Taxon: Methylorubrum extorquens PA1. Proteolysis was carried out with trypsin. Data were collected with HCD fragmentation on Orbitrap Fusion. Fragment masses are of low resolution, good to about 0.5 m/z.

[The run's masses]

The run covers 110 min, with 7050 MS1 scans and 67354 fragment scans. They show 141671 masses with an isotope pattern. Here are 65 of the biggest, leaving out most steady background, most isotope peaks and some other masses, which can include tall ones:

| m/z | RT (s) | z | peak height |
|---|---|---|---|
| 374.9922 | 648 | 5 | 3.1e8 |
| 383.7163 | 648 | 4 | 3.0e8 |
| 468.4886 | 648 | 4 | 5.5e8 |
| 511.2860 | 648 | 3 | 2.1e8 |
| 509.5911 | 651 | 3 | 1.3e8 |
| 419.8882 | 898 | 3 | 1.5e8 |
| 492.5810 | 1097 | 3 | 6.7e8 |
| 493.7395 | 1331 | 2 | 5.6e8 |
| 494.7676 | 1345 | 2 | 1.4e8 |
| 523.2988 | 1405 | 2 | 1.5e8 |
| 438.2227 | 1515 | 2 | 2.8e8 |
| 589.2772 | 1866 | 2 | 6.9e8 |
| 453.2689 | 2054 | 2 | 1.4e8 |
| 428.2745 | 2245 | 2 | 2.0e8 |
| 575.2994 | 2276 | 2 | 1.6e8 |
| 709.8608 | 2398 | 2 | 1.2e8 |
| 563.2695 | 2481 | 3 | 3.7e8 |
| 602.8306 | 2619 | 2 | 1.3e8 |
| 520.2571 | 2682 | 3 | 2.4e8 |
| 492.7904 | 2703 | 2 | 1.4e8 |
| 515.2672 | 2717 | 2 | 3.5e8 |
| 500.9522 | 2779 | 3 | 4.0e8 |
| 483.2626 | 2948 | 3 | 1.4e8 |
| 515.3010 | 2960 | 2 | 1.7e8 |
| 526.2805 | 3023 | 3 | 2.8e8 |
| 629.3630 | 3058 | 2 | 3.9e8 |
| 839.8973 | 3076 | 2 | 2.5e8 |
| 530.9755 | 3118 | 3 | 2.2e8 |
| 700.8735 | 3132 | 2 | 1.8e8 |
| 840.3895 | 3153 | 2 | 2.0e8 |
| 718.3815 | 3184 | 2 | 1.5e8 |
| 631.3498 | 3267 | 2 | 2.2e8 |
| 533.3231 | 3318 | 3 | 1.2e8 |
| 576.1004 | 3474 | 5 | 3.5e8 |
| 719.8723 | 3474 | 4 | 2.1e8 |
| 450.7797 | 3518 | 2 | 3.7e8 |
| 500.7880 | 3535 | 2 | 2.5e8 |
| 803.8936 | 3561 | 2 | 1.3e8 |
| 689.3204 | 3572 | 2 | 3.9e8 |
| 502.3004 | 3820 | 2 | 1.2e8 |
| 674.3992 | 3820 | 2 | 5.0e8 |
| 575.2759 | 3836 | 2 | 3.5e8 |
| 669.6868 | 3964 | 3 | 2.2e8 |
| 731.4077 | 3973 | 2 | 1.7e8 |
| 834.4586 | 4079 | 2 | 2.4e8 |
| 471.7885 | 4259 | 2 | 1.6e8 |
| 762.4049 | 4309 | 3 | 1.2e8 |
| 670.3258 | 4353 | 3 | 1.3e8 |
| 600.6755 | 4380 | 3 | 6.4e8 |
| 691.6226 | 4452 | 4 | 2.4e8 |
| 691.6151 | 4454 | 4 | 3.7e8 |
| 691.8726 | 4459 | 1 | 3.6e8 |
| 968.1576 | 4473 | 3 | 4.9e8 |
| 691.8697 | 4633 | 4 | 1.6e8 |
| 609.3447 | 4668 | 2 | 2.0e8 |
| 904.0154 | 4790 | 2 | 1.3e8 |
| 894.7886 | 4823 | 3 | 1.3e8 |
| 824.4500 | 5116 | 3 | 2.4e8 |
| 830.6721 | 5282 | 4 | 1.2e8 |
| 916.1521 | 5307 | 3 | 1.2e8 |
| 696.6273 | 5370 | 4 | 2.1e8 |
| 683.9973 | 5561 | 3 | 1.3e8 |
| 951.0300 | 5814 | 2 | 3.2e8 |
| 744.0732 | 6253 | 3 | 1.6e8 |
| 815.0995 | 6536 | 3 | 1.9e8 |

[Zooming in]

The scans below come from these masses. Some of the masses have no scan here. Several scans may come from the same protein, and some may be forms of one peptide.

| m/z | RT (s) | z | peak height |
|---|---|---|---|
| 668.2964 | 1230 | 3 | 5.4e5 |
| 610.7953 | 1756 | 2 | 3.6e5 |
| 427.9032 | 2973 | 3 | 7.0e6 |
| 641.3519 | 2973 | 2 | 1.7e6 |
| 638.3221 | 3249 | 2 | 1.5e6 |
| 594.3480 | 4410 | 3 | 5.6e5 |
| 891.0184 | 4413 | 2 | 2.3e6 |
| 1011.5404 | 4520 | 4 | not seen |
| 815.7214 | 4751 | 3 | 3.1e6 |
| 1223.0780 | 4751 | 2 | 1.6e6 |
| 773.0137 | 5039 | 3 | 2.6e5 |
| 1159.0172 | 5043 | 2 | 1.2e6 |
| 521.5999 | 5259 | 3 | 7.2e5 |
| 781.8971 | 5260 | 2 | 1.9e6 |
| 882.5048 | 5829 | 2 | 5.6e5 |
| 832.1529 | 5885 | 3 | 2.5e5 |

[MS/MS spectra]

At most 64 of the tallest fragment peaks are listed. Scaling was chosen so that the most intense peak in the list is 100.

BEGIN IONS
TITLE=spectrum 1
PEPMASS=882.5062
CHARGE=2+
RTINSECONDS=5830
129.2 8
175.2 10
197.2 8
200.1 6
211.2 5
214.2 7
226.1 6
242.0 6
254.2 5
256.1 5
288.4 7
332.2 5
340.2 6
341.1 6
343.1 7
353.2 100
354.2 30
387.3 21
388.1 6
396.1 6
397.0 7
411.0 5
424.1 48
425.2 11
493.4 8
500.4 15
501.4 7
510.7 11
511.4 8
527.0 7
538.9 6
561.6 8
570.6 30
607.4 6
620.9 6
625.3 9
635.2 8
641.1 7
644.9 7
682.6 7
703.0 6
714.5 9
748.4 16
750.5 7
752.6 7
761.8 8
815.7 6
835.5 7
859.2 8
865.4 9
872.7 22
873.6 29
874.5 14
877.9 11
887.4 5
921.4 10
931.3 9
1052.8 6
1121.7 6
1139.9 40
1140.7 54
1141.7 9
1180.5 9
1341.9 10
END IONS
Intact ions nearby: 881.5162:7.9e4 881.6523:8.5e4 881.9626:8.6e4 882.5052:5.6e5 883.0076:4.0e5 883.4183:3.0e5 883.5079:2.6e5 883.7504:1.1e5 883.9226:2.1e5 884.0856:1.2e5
Possible sequences:
* [Gln->pyro-Glu]-QIQASNPGLGTTIIVLR (near certain)
Protein: Uncharacterized protein (BK022_00450, A0A1S1PE65, Methylorubrum extorquens)
Annotation: 175.2 y1, 288.4 y2, 387.3 y3, 500.4 y4, 714.5 y6, 815.7 y7, 872.7 y8, 1139.9 y11, 570.6 y11 2+, 353.2 b3, 424.1 b4, 511.4 b5, 625.3 b6, 1121.7 y11-H2O, 561.6 y11-H2O 2+, 607.4 b6-H2O, 197.2 a2, 493.4 y9 2+ or b5-H2O, 873.6 precursor-H2O 2+, 354.2 b3 isotope, 388.1 y3 isotope, 425.2 b4 isotope

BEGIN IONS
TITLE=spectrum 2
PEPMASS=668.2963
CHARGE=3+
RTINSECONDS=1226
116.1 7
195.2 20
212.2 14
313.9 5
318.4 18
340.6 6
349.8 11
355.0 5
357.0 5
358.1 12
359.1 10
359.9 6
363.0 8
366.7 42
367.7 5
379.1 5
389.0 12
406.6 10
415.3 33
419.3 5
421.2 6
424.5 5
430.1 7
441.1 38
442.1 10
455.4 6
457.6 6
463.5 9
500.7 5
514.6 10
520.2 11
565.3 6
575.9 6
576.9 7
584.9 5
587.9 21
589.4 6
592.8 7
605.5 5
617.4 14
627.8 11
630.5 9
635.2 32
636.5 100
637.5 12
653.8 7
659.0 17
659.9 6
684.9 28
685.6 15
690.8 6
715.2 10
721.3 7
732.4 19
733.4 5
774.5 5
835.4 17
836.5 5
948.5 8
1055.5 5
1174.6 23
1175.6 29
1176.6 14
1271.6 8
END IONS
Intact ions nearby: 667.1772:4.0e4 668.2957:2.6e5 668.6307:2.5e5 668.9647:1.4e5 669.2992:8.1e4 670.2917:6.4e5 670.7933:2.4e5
Possible sequences:
* GHPNNDPPPELNDENSEK (near certain)
Protein: MxaD family protein (BK022_17690, A0A1S1P326, Methylorubrum extorquens)
Annotation: 721.3 y6, 835.4 y7, 948.5 y8, 1174.6 y10, 587.9 y10 2+, 1271.6 y11, 636.5 y11 2+, 684.9 y12 2+, 195.2 b2, 520.2 b5, 635.2 b6, 318.4 b6 2+, 732.4 b7, 366.7 b7 2+, 415.3 b8 2+, 1055.5 b10, 584.9 b11 2+, 589.4 y5-NH3, 617.4 b6-H2O, 575.9 b11-H2O 2+, 836.5 y7 isotope

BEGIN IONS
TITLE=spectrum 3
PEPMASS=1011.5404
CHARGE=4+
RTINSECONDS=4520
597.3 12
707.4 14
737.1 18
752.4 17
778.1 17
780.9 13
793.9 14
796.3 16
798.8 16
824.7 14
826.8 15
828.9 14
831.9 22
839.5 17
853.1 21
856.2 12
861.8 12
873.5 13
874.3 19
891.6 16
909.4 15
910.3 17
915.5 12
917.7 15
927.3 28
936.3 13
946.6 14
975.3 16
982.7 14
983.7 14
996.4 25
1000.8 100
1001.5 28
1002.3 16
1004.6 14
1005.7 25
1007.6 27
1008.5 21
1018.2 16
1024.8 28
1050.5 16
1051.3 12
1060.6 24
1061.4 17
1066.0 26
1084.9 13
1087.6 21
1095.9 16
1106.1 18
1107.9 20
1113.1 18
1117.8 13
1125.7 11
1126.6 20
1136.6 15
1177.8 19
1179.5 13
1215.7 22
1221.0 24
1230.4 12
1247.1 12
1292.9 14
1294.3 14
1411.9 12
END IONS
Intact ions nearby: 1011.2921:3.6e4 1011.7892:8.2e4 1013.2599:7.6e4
Possible sequences: unassigned

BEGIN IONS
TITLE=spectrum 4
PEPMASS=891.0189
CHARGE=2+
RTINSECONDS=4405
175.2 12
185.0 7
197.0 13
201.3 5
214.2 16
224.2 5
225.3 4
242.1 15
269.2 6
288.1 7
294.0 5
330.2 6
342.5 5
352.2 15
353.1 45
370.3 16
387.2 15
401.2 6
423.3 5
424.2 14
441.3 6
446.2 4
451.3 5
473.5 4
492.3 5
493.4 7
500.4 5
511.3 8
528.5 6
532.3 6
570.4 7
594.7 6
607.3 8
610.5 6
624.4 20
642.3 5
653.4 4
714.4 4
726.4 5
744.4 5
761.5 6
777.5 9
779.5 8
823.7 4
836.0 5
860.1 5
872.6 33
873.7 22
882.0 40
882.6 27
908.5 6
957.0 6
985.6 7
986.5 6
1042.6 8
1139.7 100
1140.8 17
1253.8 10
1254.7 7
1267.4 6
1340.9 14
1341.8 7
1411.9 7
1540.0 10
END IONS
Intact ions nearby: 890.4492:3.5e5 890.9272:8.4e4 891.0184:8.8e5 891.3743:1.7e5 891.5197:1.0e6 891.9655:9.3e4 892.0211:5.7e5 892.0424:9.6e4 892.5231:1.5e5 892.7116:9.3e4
Compared with scan 1, the neutral mass is about 17.03 Da heavier. Recurring here: that scan's y1, y2, y3, y4, y6, y8, y11 and y11 2+. Moved by the same mass: scan 1's b3 to 370.3, b4 to 441.3, b5 to 528.5, b6 to 642.3.
Possible sequences:
* QIQASNPGLGTTIIVLR (near certain)
Protein: Uncharacterized protein (BK022_00450, A0A1S1PE65, Methylorubrum extorquens)
Annotation: 175.2 y1, 288.1 y2, 387.2 y3, 500.4 y4, 714.4 y6, 872.6 y8, 985.6 y9, 493.4 y9 2+, 1042.6 y10, 1139.7 y11, 570.4 y11 2+, 1253.8 y12, 1340.9 y13, 1411.9 y14, 1540.0 y15, 242.1 b2, 370.3 b3, 441.3 b4, 528.5 b5, 642.3 b6, 761.5 y15-H2O 2+, 224.2 b2-H2O, 352.2 b3-H2O, 353.1 b3-NH3, 423.3 b4-H2O, 424.2 b4-NH3, 511.3 b5-NH3, 624.4 b6-H2O, 779.5 b8-NH3, 214.2 a2, 882.0 precursor-H2O 2+, 873.7 y8 isotope, 1140.8 y11 isotope, 1254.7 y12 isotope, 1341.8 y13 isotope

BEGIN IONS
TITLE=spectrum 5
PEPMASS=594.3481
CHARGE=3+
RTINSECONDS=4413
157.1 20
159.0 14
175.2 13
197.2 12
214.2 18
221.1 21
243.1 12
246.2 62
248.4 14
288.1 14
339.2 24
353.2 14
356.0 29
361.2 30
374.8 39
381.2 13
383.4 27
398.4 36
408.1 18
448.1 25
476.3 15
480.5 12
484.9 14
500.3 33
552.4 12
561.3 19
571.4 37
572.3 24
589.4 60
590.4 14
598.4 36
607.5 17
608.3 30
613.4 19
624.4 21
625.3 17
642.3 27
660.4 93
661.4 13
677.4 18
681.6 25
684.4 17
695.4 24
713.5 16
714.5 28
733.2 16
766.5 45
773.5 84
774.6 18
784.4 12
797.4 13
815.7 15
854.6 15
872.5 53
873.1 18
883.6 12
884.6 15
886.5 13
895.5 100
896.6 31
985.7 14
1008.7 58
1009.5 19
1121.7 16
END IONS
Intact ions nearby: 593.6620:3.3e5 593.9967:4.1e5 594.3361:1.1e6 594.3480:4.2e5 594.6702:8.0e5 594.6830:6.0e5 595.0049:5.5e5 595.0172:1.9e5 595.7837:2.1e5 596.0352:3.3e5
The same neutral mass as scan 4, at another charge and at about the same time. Shared peaks include that scan's b6, y1, y2, y4, y6, y8 and y9.
Possible sequences:
* QIQASNPGLGTTIIVLR (near certain)
Protein: Uncharacterized protein (BK022_00450, A0A1S1PE65, Methylorubrum extorquens)
Annotation: 175.2 y1, 288.1 y2, 500.3 y4, 613.4 y5, 714.5 y6, 815.7 y7, 872.5 y8, 985.7 y9, 642.3 b6, 398.4 b8 2+, 157.1 y1-H2O, 797.4 y7-H2O, 353.2 b3-NH3, 624.4 b6-H2O, 214.2 a2

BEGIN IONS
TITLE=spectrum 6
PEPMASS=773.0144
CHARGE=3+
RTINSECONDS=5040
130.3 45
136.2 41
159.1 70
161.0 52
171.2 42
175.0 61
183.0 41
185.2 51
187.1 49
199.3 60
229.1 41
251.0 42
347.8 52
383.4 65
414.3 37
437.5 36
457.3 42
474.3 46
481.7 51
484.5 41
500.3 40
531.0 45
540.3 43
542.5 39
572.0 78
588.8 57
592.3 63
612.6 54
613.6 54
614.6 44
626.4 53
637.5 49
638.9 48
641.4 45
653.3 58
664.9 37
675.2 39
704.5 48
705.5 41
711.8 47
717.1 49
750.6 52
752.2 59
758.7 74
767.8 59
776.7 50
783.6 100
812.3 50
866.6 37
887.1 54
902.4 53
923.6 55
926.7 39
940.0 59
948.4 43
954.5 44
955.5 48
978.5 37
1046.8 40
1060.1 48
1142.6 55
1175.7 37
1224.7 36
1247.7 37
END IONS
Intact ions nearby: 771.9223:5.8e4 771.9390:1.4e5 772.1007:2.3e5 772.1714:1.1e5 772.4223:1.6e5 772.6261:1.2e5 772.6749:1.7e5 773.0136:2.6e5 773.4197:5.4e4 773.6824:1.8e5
Possible sequences:
* HLAAFATAWTGDPTLDDDEEAA (very likely)
Protein: Uncharacterized protein (BK022_00450, A0A1S1PE65, Methylorubrum extorquens)
Annotation: 161.0 y2, 978.5 y9, 251.0 b2, 540.3 b5, 159.1 immonium W

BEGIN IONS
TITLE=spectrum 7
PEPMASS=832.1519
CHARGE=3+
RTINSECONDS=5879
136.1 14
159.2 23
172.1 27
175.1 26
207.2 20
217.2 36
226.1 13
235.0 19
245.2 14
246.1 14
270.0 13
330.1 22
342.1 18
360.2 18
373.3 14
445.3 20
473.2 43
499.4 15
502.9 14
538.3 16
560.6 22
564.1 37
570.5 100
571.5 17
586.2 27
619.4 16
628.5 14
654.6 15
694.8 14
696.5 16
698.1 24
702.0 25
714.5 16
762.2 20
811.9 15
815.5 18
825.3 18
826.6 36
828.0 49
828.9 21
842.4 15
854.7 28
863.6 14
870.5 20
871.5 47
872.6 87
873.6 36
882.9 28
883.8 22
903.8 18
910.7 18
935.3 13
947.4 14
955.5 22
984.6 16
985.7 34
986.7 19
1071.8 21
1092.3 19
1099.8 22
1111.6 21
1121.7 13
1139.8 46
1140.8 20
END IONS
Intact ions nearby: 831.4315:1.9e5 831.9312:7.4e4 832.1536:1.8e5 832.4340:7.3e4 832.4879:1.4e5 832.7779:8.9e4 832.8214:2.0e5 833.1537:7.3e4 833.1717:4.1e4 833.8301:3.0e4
Relative to scan 4, the neutral mass is about 713.41 Da heavier. Shared peaks include scan 4's y1, y8, y9, y11 and y11 2+.
Possible sequences:
* MIDIIKQIQASNPGLGTTIIVLR (near certain)
Protein: Uncharacterized protein (BK022_00450, A0A1S1PE65, Methylorubrum extorquens)
Annotation: 175.1 y1, 815.5 y7, 872.6 y8, 985.7 y9, 1139.8 y11, 570.5 y11 2+, 245.2 b2, 360.2 b3, 473.2 b4, 842.4 b7, 811.9 b15 2+, 1121.7 y11-H2O, 217.2 a2, 696.5 b6-H2O or y6-H2O, 714.5 y6 or b6, 955.5 b8 or y18 2+, 826.6 precursor-H2O 3+, 873.6 y8 isotope, 986.7 y9 isotope, 1140.8 y11 isotope

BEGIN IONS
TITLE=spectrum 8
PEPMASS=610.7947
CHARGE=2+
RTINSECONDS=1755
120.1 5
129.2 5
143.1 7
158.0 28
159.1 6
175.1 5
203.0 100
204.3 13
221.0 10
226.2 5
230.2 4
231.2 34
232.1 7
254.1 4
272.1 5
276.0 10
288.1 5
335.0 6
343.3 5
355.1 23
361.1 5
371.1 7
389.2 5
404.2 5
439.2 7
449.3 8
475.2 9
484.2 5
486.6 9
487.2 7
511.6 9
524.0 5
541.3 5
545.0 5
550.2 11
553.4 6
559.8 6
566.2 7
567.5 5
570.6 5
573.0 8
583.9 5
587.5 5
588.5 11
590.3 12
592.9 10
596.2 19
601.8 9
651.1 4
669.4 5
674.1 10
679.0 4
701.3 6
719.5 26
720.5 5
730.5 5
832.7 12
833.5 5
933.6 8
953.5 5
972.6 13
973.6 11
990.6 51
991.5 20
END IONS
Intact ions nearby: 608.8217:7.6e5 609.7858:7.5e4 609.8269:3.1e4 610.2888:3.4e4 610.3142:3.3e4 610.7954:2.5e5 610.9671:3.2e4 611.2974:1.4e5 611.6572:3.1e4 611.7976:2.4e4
Possible sequences: unassigned

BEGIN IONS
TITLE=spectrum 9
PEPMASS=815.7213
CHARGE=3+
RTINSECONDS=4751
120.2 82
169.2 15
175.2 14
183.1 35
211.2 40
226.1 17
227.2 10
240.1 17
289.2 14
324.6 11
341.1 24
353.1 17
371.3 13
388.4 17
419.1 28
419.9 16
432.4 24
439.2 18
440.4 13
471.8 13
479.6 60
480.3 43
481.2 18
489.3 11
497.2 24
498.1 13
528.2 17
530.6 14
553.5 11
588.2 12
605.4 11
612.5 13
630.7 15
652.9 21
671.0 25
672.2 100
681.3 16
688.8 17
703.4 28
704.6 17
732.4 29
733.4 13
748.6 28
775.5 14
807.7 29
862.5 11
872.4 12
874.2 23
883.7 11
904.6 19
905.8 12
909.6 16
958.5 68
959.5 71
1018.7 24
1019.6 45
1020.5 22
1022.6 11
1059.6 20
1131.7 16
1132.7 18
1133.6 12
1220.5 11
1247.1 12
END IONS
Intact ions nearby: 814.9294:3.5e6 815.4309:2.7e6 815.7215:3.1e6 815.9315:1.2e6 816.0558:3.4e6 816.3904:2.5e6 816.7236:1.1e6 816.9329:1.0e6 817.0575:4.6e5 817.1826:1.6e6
Possible sequences:
* LAPAAEQPQDFAFTPENADWAR (very likely)
Protein: NADH-quinone oxidoreductase, E subunit (Mchl_1210, B7KQ62, Methylorubrum extorquens)
Annotation: 175.2 y1, 432.4 y3, 732.4 y6, 958.5 y8, 1059.6 y9, 530.6 y9 2+, 553.5 b6, 681.3 b7, 120.2 immonium F, 733.4 y6 isotope

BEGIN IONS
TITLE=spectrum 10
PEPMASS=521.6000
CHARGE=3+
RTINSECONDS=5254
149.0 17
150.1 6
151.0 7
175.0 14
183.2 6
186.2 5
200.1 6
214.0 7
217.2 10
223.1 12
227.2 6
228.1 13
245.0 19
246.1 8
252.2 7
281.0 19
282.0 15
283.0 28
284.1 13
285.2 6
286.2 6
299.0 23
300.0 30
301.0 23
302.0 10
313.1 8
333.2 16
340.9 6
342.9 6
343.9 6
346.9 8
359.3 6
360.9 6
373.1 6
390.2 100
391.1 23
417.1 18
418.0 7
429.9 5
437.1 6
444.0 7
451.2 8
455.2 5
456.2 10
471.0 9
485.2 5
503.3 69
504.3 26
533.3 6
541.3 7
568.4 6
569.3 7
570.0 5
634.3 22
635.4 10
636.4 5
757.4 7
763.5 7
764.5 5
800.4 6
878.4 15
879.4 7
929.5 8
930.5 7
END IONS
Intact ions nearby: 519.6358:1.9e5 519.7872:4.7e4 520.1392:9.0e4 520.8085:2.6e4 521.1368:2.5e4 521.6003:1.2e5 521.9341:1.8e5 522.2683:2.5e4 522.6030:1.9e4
Possible sequences:
* LNASSLVDEMLGSAR (near certain)
Protein: DUF3618 domain-containing protein (BK022_06145, A0A1S1PBI9, Methylorubrum extorquens)
Annotation: 175.0 y1, 333.2 y3, 390.2 y4, 503.3 y5, 252.2 y5 2+, 634.3 y6, 763.5 y7, 878.4 y8, 228.1 b2, 299.0 b3, 800.4 b8, 929.5 b9, 485.2 y5-H2O, 455.2 b5-H2O, 569.3 b6-NH3, 200.1 a2, 456.2 b5-NH3 or b9-H2O 2+, 391.1 y4 isotope, 504.3 y5 isotope, 635.4 y6 isotope, 879.4 y8 isotope

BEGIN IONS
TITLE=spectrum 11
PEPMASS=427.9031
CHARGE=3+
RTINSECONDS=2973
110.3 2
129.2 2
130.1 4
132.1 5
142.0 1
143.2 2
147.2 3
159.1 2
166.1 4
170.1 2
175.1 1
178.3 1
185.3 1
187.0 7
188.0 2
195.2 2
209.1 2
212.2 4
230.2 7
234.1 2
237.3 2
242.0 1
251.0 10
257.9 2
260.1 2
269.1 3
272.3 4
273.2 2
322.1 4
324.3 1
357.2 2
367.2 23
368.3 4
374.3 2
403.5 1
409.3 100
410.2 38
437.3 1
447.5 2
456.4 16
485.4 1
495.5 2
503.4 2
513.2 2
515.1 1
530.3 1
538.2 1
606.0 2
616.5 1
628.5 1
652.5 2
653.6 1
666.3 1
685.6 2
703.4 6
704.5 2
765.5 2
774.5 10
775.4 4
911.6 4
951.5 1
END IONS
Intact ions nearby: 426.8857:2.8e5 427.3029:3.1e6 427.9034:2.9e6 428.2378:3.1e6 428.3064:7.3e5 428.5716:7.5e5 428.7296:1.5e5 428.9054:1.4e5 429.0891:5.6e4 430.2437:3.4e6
Possible sequences:
* AWIHASLENLK (near certain)
Protein: MxaD family protein (BK022_17690, A0A1S1P326, Methylorubrum extorquens)
Annotation: 147.2 y1, 374.3 y3, 703.4 y6, 774.5 y7, 911.6 y8, 456.4 y8 2+, 130.1 y1-NH3, 447.5 y8-H2O 2+, 230.2 a2, 704.5 y6 isotope, 775.4 y7 isotope

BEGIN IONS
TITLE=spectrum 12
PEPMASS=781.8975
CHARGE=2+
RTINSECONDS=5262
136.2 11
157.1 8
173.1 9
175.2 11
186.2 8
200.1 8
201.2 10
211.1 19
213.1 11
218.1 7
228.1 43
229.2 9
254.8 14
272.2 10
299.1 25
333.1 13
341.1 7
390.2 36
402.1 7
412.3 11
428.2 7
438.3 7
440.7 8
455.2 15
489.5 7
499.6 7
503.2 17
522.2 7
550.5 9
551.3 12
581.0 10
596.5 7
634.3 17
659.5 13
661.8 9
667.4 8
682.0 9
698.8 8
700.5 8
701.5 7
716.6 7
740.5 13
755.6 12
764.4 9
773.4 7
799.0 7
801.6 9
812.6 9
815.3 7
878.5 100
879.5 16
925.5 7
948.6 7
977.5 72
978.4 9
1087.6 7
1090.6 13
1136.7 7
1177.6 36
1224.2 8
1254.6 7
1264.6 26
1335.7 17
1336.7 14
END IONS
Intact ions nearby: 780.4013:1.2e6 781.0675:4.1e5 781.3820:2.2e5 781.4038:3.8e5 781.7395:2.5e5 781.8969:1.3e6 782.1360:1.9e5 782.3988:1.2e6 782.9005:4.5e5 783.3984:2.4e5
The same neutral mass as scan 10, in a different charge state and at about the same time. Recurring here: that scan's b2, b3, y1, y3, y4, y5, y6 and y8.
Possible sequences:
* LNASSLVDEMLGSAR (near certain)
Protein: DUF3618 domain-containing protein (BK022_06145, A0A1S1PBI9, Methylorubrum extorquens)
Annotation: 175.2 y1, 333.1 y3, 390.2 y4, 503.2 y5, 634.3 y6, 878.5 y8, 977.5 y9, 489.5 y9 2+, 1090.6 y10, 1177.6 y11, 1264.6 y12, 1335.7 y13, 228.1 b2, 299.1 b3, 157.1 y1-H2O, 211.1 b2-NH3, 455.2 b5-H2O, 667.4 b7-H2O, 200.1 a2, 879.5 y8 isotope, 978.4 y9 isotope, 1336.7 y13 isotope

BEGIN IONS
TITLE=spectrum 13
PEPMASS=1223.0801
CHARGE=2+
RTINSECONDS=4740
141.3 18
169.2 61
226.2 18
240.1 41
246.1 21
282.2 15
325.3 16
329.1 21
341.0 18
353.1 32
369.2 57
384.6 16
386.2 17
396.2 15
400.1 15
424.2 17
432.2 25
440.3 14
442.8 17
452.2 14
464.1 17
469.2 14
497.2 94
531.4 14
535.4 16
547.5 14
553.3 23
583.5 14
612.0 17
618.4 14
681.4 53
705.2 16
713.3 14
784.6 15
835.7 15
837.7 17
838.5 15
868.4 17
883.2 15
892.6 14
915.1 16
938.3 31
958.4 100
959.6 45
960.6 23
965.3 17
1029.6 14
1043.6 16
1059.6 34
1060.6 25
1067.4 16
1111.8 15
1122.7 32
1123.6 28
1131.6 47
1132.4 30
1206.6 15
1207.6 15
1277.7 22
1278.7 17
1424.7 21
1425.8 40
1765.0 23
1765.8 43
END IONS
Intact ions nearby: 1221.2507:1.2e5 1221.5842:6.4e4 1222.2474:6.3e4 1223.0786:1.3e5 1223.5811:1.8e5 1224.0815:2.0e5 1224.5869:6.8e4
The same neutral mass as scan 9, at another charge and at about the same time. Recurring here: scan 9's b6, b7, y3, y8 and y9.
Possible sequences:
* LAPAAEQPQDFAFTPENADWAR (near certain)
Protein: NADH-quinone oxidoreductase, E subunit (Mchl_1210, B7KQ62, Methylorubrum extorquens)
Annotation: 246.1 y2, 432.2 y3, 547.5 y4, 618.4 y5, 958.4 y8, 1059.6 y9, 1206.6 y10, 1277.7 y11, 1424.7 y12, 1765.0 y15, 883.2 y15 2+, 282.2 b3, 353.1 b4, 424.2 b5, 553.3 b6, 681.4 b7, 535.4 b6-H2O, 325.3 a4, 396.2 a5, 959.6 y8 isotope, 1060.6 y9 isotope, 1278.7 y11 isotope

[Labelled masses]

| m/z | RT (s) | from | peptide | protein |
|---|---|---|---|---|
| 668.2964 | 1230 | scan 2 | GHPNNDPPPELNDENSEK | MxaD family protein (A0A1S1P326) |
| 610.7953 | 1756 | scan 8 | unknown | - |
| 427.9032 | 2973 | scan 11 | AWIHASLENLK | MxaD family protein (A0A1S1P326) |
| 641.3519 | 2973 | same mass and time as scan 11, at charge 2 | AWIHASLENLK | MxaD family protein (A0A1S1P326) |
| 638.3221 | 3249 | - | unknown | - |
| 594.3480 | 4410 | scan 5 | QIQASNPGLGTTIIVLR | Uncharacterized protein (A0A1S1PE65) |
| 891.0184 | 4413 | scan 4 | QIQASNPGLGTTIIVLR | Uncharacterized protein (A0A1S1PE65) |
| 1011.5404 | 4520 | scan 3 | unknown | - |
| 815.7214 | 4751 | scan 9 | LAPAAEQPQDFAFTPENADWAR | NADH-quinone oxidoreductase, E subunit (B7KQ62) |
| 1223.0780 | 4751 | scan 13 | LAPAAEQPQDFAFTPENADWAR | NADH-quinone oxidoreductase, E subunit (B7KQ62) |
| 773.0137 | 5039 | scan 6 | HLAAFATAWTGDPTLDDDEEAA | Uncharacterized protein (A0A1S1PE65) |
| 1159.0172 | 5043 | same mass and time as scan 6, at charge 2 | HLAAFATAWTGDPTLDDDEEAA | Uncharacterized protein (A0A1S1PE65) |
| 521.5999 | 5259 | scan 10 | LNASSLVDEMLGSAR | DUF3618 domain-containing protein (A0A1S1PBI9) |
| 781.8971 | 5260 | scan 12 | LNASSLVDEMLGSAR | DUF3618 domain-containing protein (A0A1S1PBI9) |
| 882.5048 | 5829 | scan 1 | [Gln->pyro-Glu]-QIQASNPGLGTTIIVLR | Uncharacterized protein (A0A1S1PE65) |
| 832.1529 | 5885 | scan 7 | MIDIIKQIQASNPGLGTTIIVLR | Uncharacterized protein (A0A1S1PE65) |

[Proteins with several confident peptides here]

- Scans 1, 4, 5, 6 and 7: 3 peptides of Uncharacterized protein (BK022_00450, A0A1S1PE65, Methylorubrum extorquens). These scans cover residues 1-23 and 82-103 of its 103 residues.
- Scans 2 and 11: 2 peptides of MxaD family protein (BK022_17690, A0A1S1P326, Methylorubrum extorquens). These scans cover residues 138-155 and 159-169 of its 177 residues.